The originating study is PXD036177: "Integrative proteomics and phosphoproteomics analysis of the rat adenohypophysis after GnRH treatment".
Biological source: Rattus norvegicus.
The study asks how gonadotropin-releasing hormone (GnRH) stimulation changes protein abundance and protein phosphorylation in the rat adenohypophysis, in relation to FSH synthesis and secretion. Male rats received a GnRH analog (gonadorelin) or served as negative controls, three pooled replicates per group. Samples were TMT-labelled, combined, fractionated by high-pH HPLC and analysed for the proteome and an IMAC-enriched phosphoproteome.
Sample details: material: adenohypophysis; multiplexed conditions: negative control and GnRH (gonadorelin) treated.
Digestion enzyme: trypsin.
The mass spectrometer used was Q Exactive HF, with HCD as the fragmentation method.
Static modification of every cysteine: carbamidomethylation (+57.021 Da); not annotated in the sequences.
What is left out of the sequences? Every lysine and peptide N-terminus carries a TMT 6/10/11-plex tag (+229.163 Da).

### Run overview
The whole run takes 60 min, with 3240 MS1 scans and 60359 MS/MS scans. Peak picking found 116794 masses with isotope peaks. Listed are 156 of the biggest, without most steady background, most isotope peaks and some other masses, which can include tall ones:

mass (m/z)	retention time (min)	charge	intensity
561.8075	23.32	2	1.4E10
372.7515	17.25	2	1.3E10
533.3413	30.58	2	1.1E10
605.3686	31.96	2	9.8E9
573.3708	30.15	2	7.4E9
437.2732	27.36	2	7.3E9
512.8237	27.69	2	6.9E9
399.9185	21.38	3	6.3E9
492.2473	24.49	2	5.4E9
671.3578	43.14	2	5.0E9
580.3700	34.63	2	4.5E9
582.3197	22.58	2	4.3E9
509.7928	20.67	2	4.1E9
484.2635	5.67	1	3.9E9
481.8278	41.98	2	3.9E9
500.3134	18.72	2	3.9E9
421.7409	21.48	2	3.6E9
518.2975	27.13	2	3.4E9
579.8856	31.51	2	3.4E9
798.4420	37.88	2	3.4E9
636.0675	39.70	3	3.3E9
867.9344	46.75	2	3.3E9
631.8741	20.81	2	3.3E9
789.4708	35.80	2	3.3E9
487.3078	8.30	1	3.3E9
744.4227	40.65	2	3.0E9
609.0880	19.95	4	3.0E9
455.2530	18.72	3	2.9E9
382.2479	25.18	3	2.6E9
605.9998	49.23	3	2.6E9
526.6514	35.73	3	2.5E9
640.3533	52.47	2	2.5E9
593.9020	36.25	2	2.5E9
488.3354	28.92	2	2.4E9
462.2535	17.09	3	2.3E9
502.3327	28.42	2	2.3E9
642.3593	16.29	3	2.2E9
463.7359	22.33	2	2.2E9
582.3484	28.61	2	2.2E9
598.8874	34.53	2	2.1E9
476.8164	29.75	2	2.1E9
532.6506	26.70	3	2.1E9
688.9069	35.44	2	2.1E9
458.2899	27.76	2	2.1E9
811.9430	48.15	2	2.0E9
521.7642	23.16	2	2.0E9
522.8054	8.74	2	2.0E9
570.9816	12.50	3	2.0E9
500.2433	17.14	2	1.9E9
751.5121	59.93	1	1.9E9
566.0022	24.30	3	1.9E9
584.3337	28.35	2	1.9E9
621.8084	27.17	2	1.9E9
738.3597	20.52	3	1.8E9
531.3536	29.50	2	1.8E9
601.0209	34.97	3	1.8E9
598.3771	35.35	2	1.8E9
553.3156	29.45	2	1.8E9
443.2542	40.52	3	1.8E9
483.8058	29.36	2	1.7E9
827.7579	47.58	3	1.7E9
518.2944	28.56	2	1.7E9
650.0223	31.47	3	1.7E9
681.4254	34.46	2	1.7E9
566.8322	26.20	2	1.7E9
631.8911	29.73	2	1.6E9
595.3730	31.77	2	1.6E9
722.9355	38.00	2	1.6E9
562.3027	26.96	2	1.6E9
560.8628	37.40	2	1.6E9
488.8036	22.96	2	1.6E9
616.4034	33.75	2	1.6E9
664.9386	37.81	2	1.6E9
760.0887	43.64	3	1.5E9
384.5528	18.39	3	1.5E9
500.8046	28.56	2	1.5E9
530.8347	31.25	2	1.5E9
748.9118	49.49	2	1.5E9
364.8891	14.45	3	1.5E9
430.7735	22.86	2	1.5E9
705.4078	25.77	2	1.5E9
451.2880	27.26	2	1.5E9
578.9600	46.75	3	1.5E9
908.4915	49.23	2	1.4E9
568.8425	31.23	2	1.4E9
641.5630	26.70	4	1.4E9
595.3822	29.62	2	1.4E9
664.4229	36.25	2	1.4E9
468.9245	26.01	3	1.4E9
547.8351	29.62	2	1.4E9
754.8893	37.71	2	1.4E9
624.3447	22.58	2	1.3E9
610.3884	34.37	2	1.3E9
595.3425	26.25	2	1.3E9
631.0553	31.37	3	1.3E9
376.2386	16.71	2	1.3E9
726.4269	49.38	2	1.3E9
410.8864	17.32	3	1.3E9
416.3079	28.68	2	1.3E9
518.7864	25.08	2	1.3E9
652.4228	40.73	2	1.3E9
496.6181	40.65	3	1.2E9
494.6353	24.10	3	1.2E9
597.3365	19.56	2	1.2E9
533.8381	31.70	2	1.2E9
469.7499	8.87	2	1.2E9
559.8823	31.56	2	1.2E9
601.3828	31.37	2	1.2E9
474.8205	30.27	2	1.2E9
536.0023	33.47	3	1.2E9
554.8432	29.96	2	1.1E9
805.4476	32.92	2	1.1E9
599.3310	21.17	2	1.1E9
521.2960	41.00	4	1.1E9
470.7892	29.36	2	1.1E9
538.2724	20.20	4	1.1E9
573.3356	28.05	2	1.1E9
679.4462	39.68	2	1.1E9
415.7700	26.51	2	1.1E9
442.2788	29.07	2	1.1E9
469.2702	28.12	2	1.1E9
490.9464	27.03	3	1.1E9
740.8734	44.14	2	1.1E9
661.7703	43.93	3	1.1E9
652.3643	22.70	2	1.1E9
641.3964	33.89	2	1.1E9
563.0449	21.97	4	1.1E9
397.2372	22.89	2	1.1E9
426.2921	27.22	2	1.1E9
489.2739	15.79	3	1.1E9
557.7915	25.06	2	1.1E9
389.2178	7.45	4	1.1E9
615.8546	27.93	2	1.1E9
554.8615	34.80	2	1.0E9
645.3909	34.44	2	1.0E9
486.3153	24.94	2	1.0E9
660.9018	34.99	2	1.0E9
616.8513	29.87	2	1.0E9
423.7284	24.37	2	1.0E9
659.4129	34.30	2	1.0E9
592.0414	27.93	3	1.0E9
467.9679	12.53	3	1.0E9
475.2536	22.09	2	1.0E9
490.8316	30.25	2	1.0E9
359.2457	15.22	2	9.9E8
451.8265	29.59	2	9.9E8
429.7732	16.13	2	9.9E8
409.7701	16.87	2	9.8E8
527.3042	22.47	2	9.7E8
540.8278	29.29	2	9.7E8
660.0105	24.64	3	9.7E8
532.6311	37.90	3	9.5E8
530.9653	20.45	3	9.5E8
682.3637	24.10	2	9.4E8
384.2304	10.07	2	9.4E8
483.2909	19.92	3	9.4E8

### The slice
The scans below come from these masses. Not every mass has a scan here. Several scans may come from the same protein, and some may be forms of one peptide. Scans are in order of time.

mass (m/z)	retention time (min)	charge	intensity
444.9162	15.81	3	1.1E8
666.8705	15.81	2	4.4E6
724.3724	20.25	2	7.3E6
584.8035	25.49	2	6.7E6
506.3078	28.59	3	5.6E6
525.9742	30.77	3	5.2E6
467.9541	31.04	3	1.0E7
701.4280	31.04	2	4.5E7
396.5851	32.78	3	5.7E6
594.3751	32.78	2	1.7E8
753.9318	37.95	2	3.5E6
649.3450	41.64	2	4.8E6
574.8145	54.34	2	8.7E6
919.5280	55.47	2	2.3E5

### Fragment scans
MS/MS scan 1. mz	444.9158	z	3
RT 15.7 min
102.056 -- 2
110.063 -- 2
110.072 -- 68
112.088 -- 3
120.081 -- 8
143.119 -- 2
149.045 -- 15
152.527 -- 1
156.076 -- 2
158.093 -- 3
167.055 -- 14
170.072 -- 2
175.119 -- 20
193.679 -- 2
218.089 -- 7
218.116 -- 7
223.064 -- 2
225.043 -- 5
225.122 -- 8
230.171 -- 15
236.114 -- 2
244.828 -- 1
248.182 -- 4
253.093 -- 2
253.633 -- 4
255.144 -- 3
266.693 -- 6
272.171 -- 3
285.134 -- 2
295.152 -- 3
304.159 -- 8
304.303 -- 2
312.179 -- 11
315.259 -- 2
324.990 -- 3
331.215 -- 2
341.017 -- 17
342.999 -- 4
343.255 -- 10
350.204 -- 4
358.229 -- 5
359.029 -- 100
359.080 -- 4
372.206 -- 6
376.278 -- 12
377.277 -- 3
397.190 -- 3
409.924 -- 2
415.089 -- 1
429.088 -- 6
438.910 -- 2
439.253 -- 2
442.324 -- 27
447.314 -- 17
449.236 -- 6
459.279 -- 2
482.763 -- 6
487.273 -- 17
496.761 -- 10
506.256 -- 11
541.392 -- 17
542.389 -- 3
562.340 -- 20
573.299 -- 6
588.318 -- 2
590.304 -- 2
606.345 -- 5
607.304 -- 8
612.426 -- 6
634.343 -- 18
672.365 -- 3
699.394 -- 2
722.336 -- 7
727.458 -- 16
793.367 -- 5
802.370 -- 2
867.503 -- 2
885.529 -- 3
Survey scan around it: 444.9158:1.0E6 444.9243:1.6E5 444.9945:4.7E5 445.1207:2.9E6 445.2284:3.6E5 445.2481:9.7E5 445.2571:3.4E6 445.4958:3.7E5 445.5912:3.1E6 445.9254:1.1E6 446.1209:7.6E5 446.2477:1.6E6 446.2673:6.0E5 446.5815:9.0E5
Fragment annotation:
- 376.278: y_1 +K
- 447.314: y_2 +A
- 562.340: y_3 +D
- 699.394: y_4 +H
- 350.204: y_4^2
- 358.229: b_1 +Q
- 487.273: b_2 +E
- 634.343: b_3 +F
- 459.279: a_2
- 606.345: a_3
- 438.910: prec-18^3
- 102.056: immonium E
- 110.072: immonium H
- 120.081: immonium F
- 230.171: cleaved tag
Peptide call: QEFHDAK
Assignment confidence: 99%
Source protein: Threonine--tRNA ligase 1, cytoplasmic (Tars1, Q5XHY5)
Likely also present: LVVADTGHHR, charge 3, m/z 445.26; its peaks: y_1 175.119, y_2 312.179, b_2 442.324, y_3 449.236, y_4 506.256, b_3 541.392, y_5 607.304, b_4 612.426, y_6 722.336, b_5 727.458, y_7 793.367, b_7 885.529

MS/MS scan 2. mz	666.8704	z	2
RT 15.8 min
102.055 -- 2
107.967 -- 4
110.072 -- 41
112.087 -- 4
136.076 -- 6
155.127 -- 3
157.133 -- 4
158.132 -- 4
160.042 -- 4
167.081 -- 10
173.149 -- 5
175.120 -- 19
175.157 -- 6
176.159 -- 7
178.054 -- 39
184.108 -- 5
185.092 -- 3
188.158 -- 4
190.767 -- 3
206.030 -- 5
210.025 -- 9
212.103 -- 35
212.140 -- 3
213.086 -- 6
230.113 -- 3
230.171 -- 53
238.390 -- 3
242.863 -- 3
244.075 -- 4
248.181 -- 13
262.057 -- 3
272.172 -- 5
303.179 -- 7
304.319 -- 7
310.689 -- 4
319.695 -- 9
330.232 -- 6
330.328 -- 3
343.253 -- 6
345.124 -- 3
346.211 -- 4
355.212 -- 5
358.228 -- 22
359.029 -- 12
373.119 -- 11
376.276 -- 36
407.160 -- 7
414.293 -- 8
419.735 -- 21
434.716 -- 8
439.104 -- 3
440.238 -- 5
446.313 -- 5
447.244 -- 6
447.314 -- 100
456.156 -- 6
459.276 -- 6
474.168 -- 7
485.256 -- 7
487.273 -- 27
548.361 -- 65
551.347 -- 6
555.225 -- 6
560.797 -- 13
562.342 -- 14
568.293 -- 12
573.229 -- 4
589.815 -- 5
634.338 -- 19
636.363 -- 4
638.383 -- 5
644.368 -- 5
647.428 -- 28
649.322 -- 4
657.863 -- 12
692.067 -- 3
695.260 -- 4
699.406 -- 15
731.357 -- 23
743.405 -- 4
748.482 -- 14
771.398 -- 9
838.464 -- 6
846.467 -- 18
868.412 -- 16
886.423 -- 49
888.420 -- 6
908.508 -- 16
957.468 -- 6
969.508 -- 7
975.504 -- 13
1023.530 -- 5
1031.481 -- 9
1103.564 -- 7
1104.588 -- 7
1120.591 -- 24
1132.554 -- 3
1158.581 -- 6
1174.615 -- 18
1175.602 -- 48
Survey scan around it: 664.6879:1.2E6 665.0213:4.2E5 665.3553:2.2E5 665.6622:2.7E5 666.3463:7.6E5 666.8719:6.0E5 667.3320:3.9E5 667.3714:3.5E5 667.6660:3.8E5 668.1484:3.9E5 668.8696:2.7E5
Same neutral mass as scan 1, at another charge and at about the same time. Shared peaks include scan 1's b_1, b_2, b_3, y_1, y_2, y_3 and y_4.
Fragment annotation:
- 376.276: y_1 +K
- 447.314: y_2 +A
- 562.342: y_3 +D
- 699.406: y_4 +H
- 846.467: y_5 +F
- 975.504: y_6 +E
- 358.228: b_1 +Q
- 487.273: b_2 +E
- 634.338: b_3 +F
- 771.398: b_4 +H
- 886.423: b_5 +D
- 957.468: b_6 +A
- 868.412: b_5-18
- 434.716: b_5-18^2
- 330.232: a_1
- 459.276: a_2
- 743.405: a_4
- 657.863: prec-18^2
- 102.055: immonium E
- 110.072: immonium H
- 230.171: cleaved tag
Peptide call: QEFHDAK
Assignment confidence: 99%
Source protein: Threonine--tRNA ligase 1, cytoplasmic (Tars1, Q5XHY5)
Likely also present: LAHSAEMYHYQHQR, charge 3, m/z 667.33; its peaks: y_1 175.120, y_2 303.179, b_2 414.293, y_3 440.238, b_3 551.347, y_4 568.293, b_4 638.383, y_5 731.357, b_6 838.464, b_7 969.508, y_7 1031.481

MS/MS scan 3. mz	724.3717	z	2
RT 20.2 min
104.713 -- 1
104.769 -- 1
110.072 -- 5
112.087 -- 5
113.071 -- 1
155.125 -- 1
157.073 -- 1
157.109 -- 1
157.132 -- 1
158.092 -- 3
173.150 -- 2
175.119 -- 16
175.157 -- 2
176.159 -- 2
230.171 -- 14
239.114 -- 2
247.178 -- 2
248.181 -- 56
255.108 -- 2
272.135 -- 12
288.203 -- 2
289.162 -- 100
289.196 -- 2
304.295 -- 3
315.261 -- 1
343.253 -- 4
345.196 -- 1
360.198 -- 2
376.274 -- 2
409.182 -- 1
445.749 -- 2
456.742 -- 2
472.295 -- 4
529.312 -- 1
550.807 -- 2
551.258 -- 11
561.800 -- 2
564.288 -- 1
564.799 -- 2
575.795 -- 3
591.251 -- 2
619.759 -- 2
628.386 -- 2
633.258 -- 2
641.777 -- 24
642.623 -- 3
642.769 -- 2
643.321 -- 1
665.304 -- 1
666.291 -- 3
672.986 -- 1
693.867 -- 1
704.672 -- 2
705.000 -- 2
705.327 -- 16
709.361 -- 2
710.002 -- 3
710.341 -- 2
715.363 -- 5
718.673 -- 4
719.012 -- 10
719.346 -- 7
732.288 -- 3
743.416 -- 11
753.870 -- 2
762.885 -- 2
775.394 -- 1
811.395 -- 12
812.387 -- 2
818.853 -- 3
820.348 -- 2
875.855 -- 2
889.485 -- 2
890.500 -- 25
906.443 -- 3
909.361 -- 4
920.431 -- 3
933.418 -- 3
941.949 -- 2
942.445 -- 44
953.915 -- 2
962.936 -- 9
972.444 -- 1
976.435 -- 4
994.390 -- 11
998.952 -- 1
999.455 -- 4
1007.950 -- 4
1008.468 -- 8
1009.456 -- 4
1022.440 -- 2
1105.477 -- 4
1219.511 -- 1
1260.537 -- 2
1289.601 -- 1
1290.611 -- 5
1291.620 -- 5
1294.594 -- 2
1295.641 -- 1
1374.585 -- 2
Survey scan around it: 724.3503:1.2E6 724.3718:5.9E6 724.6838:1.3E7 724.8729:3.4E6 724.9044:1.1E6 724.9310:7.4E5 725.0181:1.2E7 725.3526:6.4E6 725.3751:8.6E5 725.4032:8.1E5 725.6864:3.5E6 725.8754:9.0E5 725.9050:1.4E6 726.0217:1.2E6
Fragment annotation:
- 175.119: y_1 +R
- 360.198: y_4 +GAG
- 705.327: y_9
- 820.348: y_10 +D
- 976.435: y_12 +GV
- 1105.477: y_13 +E
- 343.253: b_1 +L
- 472.295: b_2 +E
- 529.312: b_3 +G
- 628.386: b_4 +V
- 743.416: b_5 +D
- 157.109: y_1-18
- 158.092: y_1-17
- 315.261: a_1
- 715.363: prec-18^2
- 112.087: immonium R-17
- 230.171: cleaved tag
Peptide call: LEGVDGGGSSGAGR
Assignment confidence: 90%
Source protein: Eukaryotic elongation factor 2 kinase (Eef2k, P70531)

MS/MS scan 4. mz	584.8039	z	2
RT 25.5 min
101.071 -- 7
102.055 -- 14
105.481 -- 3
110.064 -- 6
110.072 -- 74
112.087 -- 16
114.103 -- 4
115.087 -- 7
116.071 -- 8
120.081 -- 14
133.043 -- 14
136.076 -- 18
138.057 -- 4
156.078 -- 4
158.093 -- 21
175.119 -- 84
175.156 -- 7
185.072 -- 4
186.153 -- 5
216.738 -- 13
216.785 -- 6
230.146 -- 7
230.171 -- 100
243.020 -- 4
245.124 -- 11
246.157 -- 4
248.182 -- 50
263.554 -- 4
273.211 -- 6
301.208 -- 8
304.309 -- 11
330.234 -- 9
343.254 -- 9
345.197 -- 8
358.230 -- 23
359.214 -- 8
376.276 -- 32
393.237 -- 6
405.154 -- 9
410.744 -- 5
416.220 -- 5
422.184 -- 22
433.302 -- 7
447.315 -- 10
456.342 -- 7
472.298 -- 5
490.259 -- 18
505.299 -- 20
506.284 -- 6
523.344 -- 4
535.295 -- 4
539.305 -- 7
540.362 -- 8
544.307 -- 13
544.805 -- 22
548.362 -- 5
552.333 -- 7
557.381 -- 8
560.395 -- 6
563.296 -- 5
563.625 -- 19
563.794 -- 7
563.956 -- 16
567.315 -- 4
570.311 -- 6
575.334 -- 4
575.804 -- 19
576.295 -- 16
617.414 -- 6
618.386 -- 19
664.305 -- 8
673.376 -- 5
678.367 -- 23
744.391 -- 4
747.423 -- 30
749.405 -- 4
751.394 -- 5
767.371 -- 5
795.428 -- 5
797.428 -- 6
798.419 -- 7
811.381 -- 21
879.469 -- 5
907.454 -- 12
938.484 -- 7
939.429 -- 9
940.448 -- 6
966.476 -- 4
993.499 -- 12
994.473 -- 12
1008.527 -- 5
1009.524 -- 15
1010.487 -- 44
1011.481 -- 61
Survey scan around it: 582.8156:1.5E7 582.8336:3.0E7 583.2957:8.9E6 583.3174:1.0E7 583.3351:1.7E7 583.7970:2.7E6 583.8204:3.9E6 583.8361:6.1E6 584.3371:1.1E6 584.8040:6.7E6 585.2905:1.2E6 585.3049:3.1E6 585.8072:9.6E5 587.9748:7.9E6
Fragment annotation:
- 175.119: y_1 +R
- 422.184: y_3 +CS
- 664.305: y_5 +LE
- 811.381: y_6 +F
- 358.230: b_1 +Q
- 505.299: b_2 +F
- 618.386: b_3 +L
- 747.423: b_4 +E
- 907.454: b_5 +C
- 994.473: b_6 +S
- 158.093: y_1-17
- 245.124: y_2-17
- 405.154: y_3-17
- 330.234: a_1
- 575.804: prec-18^2
- 576.295: prec-17^2
- 101.071: immonium Q
- 102.055: immonium E
- 112.087: immonium R-17
- 120.081: immonium F
- 133.043: immonium C(cam)
- 230.171: cleaved tag
Peptide call: QFLECSR
Assignment confidence: 99%
Source protein: Importin N-terminal domain-containing protein (Ipo11, A0ABK0LEZ4)

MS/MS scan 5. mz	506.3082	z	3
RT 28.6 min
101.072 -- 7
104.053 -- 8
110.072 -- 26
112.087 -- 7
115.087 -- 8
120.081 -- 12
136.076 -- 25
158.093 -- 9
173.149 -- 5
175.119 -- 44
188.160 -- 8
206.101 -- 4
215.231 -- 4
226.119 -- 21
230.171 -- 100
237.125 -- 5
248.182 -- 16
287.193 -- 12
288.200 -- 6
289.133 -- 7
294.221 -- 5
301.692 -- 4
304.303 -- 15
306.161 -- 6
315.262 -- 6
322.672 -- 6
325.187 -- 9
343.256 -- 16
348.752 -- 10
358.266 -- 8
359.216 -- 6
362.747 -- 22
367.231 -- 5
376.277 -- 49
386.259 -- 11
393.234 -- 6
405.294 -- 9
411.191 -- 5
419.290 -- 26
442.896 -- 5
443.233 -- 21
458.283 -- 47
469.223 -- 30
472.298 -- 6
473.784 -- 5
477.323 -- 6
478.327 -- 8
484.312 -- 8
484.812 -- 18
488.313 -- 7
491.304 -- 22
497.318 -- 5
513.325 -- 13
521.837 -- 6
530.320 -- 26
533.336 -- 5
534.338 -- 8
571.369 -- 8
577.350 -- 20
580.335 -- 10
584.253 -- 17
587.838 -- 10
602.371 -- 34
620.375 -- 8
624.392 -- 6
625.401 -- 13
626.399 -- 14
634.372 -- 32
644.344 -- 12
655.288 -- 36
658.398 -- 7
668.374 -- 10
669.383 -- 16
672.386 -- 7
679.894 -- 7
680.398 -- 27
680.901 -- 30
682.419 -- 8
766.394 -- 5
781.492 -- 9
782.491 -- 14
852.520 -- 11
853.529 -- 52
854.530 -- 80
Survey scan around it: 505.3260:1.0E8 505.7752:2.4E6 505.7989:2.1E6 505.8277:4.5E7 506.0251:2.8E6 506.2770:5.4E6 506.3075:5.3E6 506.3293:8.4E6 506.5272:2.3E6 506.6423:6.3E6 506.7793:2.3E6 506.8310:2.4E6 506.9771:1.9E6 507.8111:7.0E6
Fragment annotation:
- 376.277: y_1 +K
- 602.371: y_3 +PE
- 301.692: y_3^2
- 473.784: y_6^2 +STR
- 530.320: y_7^2 +L
- 587.838: y_8^2 +N[+0.9840]
- 343.256: b_1 +L
- 458.283: b_2 +N[+0.9840]
- 571.369: b_3 +L
- 658.398: b_4 +S
- 358.266: y_1-18
- 315.262: a_1
- 112.087: immonium R-17
- 230.171: cleaved tag
Peptide call: LN[+0.9840]LSTRPEK
Assignment confidence: 99%
Source protein: Threonine--tRNA ligase 1, cytoplasmic (Tars1, Q5XHY5)

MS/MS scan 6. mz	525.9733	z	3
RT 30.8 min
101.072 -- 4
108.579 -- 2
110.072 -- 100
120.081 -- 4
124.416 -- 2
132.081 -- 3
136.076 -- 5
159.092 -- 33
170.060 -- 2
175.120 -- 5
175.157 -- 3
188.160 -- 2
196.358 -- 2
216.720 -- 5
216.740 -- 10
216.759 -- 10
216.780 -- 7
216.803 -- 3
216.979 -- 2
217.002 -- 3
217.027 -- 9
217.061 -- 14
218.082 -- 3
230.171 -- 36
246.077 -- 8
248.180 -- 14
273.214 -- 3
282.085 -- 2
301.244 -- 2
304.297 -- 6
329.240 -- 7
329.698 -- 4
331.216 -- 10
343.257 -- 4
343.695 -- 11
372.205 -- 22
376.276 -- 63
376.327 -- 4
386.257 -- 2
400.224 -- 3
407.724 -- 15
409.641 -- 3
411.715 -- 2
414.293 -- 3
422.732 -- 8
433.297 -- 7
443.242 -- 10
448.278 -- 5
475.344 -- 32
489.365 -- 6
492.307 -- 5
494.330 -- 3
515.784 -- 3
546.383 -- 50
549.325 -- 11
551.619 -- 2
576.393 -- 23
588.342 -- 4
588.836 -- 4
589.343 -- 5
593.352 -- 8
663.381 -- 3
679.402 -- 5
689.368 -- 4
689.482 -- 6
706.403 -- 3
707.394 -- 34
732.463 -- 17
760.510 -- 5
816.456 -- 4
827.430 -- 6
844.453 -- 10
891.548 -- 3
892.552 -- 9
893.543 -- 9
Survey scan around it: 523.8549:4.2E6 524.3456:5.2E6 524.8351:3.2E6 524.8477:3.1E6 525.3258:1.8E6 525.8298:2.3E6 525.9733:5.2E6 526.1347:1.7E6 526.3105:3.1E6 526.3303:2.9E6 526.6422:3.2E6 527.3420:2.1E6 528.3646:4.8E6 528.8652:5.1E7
Fragment annotation:
- 376.276: y_1 +K
- 475.344: y_2 +V
- 546.383: y_3 +A
- 732.463: y_4 +W
- 329.240: b_1 +V
- 492.307: b_2 +Y
- 593.352: b_3 +T
- 707.394: b_4 +N
- 844.453: b_5 +H
- 422.732: b_5^2
- 827.430: b_5-17
- 301.244: a_1
- 679.402: a_4
- 816.456: a_5
- 110.072: immonium H
- 136.076: immonium Y
- 159.092: immonium W
- 230.171: cleaved tag
Peptide call: VYTNHWAVK
Assignment confidence: 99%
Source protein: Isoform PC5A of Proprotein convertase subtilisin/kexin type 5 (Pcsk5, P41413-2) (or a close relative)
Likely also present: FATHGAALTVK, charge 3, m/z 525.32; its peaks: b_2 448.278, b_3 549.325, y_3 576.393, y_4 689.482, y_5 760.510

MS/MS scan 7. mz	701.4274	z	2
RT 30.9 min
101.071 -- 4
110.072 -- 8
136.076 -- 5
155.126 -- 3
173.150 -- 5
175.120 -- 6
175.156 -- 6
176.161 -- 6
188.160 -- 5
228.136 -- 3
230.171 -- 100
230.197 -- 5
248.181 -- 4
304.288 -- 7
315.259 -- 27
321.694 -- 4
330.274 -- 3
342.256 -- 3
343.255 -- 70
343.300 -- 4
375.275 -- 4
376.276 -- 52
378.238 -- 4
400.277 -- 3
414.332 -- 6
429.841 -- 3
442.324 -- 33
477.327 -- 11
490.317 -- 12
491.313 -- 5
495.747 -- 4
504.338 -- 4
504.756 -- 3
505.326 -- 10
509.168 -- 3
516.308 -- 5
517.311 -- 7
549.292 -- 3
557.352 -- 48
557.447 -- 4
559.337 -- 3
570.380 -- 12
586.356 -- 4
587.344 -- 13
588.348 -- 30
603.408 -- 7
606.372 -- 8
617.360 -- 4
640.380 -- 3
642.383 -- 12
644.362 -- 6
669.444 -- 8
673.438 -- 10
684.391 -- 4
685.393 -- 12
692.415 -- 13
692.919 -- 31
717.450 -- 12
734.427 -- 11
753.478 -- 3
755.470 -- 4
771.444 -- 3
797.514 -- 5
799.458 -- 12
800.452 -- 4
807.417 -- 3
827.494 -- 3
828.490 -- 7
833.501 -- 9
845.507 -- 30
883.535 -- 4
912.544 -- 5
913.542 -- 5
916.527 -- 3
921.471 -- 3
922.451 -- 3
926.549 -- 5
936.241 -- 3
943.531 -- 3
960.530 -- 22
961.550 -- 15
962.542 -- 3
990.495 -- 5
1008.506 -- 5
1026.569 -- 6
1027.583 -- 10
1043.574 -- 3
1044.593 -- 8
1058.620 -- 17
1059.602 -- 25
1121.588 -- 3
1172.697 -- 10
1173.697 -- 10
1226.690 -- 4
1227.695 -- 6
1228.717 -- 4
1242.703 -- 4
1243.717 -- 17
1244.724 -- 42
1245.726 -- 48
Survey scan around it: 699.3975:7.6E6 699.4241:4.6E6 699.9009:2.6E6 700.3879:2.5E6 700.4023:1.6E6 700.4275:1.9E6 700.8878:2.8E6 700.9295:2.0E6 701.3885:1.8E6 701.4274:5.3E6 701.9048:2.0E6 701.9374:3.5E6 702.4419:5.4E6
Fragment annotation:
- 376.276: y_1 +K
- 490.317: y_2 +N
- 603.408: y_3 +L
- 717.450: y_4 +N
- 845.507: y_5 +Q
- 960.530: y_6 +D
- 1059.602: y_7 +V
- 343.255: b_1 +L
- 442.324: b_2 +V
- 557.352: b_3 +D
- 799.458: b_5 +QN
- 912.544: b_6 +L
- 1026.569: b_7 +N
- 828.490: y_5-17
- 315.259: a_1
- 414.332: a_2
- 692.415: prec-18^2
- 692.919: prec-17^2
- 101.071: immonium Q
- 230.171: cleaved tag
- 913.542: b_6+i
Peptide call: LVDQNLNK
Assignment confidence: 99%
Source protein: SWI/SNF related, matrix associated, actin dependent regulator of chromatin, subfamily a, member 5 (Smarca5, A0A8I5ZQQ5)
Likely also present: LVQVQETK, charge 2, m/z 701.94; its peaks: y_2 477.327, b_3 570.380, y_4 734.427, b_5 797.514, b_6 926.549, y_6 961.550

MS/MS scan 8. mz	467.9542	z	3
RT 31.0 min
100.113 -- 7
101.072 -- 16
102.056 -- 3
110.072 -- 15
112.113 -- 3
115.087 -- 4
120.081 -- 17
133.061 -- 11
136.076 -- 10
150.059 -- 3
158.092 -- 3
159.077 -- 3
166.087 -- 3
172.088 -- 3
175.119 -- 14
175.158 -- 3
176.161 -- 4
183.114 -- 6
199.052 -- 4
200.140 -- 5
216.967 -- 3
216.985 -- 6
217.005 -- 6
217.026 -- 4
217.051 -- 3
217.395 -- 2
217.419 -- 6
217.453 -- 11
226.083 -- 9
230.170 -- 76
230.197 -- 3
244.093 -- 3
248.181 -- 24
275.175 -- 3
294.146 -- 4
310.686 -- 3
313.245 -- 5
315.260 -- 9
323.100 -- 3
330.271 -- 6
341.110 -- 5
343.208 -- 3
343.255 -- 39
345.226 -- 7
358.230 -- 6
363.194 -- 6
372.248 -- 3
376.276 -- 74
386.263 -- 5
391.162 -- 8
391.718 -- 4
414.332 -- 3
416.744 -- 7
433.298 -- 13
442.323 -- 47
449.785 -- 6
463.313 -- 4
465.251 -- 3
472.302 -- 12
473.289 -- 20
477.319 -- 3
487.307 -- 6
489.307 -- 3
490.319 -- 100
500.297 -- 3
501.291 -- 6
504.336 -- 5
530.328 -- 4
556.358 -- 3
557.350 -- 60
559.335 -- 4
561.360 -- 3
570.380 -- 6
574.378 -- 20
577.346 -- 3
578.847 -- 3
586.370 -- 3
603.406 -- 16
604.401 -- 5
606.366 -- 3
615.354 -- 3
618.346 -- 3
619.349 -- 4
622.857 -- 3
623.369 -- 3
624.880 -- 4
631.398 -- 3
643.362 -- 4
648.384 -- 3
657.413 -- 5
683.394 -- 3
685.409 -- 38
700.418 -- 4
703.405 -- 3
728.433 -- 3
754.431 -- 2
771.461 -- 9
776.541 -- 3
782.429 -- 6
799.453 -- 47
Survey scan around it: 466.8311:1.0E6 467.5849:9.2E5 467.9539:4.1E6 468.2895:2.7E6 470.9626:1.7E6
The same neutral mass as scan 7, in a different charge state and at about the same time. The peaks in common include that scan's b_1, b_2, b_3, b_5, y_1, y_2 and y_3.
Fragment annotation:
- 376.276: y_1 +K
- 490.319: y_2 +N
- 603.406: y_3 +L
- 343.255: b_1 +L
- 442.323: b_2 +V
- 557.350: b_3 +D
- 685.409: b_4 +Q
- 799.453: b_5 +N
- 473.289: y_2-17
- 700.418: y_4-17
- 782.429: b_5-17
- 315.260: a_1
- 414.332: a_2
- 657.413: a_4
- 771.461: a_5
- 244.093: internal DQ
- 101.072: immonium Q
- 230.170: cleaved tag
Peptide call: LVDQNLNK
Assignment confidence: 99%
Source protein: SWI/SNF related, matrix associated, actin dependent regulator of chromatin, subfamily a, member 5 (Smarca5, A0A8I5ZQQ5)

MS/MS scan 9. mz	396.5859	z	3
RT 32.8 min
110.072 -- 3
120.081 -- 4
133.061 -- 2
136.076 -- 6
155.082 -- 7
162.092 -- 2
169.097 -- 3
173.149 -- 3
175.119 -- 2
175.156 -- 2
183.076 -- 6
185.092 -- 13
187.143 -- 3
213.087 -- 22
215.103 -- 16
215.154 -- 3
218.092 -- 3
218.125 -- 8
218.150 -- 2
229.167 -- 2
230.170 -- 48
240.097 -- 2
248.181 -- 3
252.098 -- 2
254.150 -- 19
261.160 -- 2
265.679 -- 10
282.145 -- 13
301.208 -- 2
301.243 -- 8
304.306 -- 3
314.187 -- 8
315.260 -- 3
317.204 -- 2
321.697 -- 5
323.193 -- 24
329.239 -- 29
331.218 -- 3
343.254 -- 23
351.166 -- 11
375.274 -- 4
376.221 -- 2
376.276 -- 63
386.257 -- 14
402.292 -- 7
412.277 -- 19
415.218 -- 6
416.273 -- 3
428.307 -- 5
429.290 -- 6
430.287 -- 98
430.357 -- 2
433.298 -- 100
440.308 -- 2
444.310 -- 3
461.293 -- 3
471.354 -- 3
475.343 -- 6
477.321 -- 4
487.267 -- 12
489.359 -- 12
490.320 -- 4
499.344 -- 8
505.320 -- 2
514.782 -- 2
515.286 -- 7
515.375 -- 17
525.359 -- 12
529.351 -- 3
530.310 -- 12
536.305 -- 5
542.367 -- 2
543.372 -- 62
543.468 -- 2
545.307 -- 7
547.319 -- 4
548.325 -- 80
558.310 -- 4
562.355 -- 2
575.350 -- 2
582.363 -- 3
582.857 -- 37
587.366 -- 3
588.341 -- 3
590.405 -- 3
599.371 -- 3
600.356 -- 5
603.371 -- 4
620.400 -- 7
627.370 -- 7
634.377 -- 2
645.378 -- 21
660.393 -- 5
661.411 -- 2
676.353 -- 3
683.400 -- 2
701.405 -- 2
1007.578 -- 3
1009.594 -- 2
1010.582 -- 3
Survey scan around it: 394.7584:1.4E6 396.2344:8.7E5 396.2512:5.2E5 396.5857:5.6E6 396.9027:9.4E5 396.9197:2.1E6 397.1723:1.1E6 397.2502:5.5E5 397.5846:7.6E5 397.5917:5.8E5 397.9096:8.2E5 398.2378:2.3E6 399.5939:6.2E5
Fragment annotation:
- 376.276: y_1 +K
- 433.298: y_2 +G
- 548.325: y_3 +D
- 645.378: y_4 +P
- 323.193: y_4^2
- 329.239: b_1 +V
- 430.287: b_2 +T
- 543.372: b_3 +L
- 416.273: y_2-17
- 530.310: y_3-18
- 627.370: y_4-18
- 314.187: y_4-18^2
- 412.277: b_2-18
- 525.359: b_3-18
- 301.243: a_1
- 402.292: a_2
- 515.375: a_3
- 185.092: internal PD-28
- 213.087: internal PD
- 230.170: cleaved tag
Peptide call: VTLPDGK
Assignment confidence: 98%
Source protein: Threonine--tRNA ligase 1, cytoplasmic (Tars1, Q5XHY5)

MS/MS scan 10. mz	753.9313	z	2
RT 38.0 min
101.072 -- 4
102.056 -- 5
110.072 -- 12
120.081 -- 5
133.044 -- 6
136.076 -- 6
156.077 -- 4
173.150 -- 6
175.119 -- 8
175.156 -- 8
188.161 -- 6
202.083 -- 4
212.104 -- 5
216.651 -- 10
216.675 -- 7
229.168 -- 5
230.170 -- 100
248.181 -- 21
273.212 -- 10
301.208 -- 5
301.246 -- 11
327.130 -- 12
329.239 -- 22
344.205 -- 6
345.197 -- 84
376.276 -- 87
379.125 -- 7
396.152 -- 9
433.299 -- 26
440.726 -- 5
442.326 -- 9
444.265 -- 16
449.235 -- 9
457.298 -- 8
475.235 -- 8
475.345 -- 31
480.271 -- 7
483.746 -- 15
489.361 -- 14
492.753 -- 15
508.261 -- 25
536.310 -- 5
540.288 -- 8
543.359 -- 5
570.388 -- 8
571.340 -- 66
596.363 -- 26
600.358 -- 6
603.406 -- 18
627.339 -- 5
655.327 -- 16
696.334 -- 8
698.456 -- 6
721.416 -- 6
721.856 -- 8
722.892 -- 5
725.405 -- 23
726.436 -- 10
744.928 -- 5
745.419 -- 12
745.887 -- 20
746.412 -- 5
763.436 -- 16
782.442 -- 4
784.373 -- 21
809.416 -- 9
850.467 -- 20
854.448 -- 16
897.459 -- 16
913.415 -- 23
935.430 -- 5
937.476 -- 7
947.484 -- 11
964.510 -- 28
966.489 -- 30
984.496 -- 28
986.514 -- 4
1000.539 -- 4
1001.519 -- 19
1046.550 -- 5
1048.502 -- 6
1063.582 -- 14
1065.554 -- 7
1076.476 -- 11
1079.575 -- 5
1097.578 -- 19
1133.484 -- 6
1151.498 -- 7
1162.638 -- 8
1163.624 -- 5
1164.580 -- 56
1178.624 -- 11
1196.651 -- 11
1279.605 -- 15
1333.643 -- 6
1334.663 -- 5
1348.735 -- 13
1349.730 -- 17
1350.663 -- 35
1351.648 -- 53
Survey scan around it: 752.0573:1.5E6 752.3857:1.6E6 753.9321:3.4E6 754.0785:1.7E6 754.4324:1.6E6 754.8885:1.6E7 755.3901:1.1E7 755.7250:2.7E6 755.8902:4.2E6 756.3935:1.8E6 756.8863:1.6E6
Fragment annotation:
- 376.276: y_1 +K
- 536.310: y_2 +C
- 696.334: y_3 +C
- 809.416: y_4 +L
- 937.476: y_5 +Q
- 1065.554: y_6 +Q
- 1178.624: y_7 +L
- 329.239: b_1 +V
- 442.326: b_2 +L
- 570.388: b_3 +Q
- 1048.502: y_6-17
- 301.246: a_1
- 744.928: prec-18^2
- 745.419: prec-17^2
- 101.072: immonium Q
- 133.044: immonium C(cam)
- 230.170: cleaved tag
Peptide call: VLQQLCCK
Assignment confidence: 90%
Source protein: Isoform PC5A of Proprotein convertase subtilisin/kexin type 5 (Pcsk5, P41413-2)
Likely also present: DYFEEYGK, charge 2, m/z 754.89; its peaks: y_2 433.299, b_2 508.261, y_3 596.363, b_3 655.327, y_4 725.405, b_4 784.373, y_5 854.448, b_5 913.415, y_6 1001.519, b_6 1076.476, y_7 1164.580

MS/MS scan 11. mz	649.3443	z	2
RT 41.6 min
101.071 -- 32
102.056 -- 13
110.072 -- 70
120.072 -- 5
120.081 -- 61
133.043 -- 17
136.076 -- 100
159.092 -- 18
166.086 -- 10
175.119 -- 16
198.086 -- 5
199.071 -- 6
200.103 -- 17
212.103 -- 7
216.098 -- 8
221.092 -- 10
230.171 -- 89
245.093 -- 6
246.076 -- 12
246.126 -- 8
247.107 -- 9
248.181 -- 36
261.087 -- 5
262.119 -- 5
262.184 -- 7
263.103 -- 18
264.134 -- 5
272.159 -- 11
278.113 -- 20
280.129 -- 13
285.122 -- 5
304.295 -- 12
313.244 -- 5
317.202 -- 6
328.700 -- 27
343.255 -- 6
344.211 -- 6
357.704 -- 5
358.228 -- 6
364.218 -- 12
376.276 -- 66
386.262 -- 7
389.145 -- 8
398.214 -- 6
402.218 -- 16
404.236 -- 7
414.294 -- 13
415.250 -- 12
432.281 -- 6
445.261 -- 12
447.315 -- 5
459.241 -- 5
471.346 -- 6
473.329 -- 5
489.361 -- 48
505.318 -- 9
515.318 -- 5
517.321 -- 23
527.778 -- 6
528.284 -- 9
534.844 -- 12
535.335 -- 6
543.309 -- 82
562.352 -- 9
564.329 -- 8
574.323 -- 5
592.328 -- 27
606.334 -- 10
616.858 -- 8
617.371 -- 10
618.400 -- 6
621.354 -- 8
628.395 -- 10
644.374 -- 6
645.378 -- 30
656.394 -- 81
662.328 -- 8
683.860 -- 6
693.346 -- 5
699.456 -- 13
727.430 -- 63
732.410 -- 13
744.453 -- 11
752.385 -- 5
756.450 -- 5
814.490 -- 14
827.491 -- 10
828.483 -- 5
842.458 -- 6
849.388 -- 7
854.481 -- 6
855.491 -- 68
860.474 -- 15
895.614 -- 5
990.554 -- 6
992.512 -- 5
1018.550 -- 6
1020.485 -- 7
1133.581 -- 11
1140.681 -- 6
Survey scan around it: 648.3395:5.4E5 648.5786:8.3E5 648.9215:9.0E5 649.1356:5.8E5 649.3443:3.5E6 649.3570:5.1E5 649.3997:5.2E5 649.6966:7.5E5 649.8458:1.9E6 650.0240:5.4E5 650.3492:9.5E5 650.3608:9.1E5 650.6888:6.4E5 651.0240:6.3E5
Fragment annotation:
- 166.086: y_1 +F
- 280.129: y_2 +N
- 344.211: b_1 +N
- 415.250: b_2 +A
- 543.309: b_3 +Q
- 656.394: b_4 +L
- 727.430: b_5 +A
- 855.491: b_6 +Q
- 1018.550: b_7 +Y
- 262.119: y_2-18
- 263.103: y_2-17
- 515.318: a_3
- 628.395: a_4
- 827.491: a_6
- 990.554: a_7
- 101.071: immonium Q
- 120.081: immonium F
- 136.076: immonium Y
- 230.171: cleaved tag
Peptide call: NAQLAQYNF
Assignment confidence: 99%
Source protein: Threonine--tRNA ligase 1, cytoplasmic (Tars1, Q5XHY5)

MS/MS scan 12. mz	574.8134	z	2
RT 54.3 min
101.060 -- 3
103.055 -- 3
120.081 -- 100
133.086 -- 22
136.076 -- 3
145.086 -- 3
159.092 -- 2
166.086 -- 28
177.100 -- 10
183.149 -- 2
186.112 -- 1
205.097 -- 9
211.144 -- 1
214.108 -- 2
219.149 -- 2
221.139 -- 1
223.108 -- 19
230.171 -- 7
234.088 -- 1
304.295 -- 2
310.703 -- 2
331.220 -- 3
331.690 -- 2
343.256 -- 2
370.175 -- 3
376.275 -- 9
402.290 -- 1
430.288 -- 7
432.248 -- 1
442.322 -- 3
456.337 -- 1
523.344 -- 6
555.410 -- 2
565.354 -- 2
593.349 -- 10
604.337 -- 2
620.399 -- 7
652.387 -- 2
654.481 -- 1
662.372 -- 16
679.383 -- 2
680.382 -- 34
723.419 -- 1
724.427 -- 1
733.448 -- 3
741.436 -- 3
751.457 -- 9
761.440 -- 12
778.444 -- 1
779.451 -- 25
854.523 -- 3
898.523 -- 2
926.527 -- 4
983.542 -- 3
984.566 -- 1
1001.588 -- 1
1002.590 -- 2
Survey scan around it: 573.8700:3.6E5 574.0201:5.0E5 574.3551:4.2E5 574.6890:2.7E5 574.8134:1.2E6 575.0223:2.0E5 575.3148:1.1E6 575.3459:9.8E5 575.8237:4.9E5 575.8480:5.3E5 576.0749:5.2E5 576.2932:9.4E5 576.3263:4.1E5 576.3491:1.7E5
Fragment annotation:
- 166.086: y_1 +F
- 223.108: y_2 +G
- 370.175: y_3 +F
- 331.220: b_1 +T
- 430.288: b_2 +V
- 593.349: b_3 +Y
- 680.382: b_4 +S
- 779.451: b_5 +V
- 926.527: b_6 +F
- 983.542: b_7 +G
- 205.097: y_2-18
- 662.372: b_4-18
- 761.440: b_5-18
- 402.290: a_2
- 565.354: a_3
- 652.387: a_4
- 751.457: a_5
- 898.523: a_6
- 120.081: immonium F
- 136.076: immonium Y
- 230.171: cleaved tag
Peptide call: TVYSVFGF
Assignment confidence: 99%
Source protein: Threonine--tRNA ligase 1, cytoplasmic (Tars1, Q5XHY5)

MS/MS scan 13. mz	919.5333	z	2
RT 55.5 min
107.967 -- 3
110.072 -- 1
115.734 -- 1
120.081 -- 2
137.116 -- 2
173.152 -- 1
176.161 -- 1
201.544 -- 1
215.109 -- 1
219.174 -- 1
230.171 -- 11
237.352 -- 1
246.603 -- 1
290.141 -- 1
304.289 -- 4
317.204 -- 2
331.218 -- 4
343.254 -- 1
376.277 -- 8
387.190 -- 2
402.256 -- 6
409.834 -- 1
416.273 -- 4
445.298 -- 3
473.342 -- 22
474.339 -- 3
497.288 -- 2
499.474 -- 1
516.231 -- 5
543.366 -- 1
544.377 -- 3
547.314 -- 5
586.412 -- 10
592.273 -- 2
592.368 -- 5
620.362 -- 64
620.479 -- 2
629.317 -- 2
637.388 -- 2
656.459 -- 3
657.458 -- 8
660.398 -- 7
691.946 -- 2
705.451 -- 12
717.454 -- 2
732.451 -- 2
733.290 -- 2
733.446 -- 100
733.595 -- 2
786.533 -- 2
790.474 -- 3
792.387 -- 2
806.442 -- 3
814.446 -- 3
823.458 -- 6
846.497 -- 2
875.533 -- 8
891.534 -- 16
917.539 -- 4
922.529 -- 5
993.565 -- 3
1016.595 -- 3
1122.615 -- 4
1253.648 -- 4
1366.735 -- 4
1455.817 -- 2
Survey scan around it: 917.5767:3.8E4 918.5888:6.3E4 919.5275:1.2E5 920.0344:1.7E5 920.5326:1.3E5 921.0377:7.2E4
Fragment annotation: nothing assigned
Peptide call: unassigned

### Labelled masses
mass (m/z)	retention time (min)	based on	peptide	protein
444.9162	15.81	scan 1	QEFHDAK	Tars1
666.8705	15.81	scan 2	QEFHDAK	Tars1
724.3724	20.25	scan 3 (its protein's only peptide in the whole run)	LEGVDGGGSSGAGR	Eef2k (rests on one peptide)
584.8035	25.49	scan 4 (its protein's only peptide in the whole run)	QFLECSR	Ipo11 (rests on one peptide)
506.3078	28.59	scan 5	LN[+0.9840]LSTRPEK	Tars1
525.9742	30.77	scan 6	VYTNHWAVK	Pcsk5 (or a close relative)
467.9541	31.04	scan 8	LVDQNLNK	Smarca5
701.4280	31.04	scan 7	LVDQNLNK	Smarca5
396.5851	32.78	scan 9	VTLPDGK	Tars1
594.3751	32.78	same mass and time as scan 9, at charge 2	VTLPDGK	Tars1
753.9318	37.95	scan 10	VLQQLCCK	Pcsk5
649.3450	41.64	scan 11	NAQLAQYNF	Tars1
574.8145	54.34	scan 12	TVYSVFGF	Tars1
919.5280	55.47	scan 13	unknown	-

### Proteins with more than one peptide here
- Scans 1, 2, 5, 9, 11 and 12: 5 peptides of Threonine--tRNA ligase 1, cytoplasmic (Tars1, Q5XHY5). These scans cover residues 57-63, 457-464, 468-476, 611-617 and 636-644 of its 695 residues.
- Scans 6 and 10: 2 peptides of Isoform PC5A of Proprotein convertase subtilisin/kexin type 5 (Pcsk5, P41413-2). These scans cover residues 36-44 and 902-909 of its 915 residues. 1 of the peptides could also come from a close relative.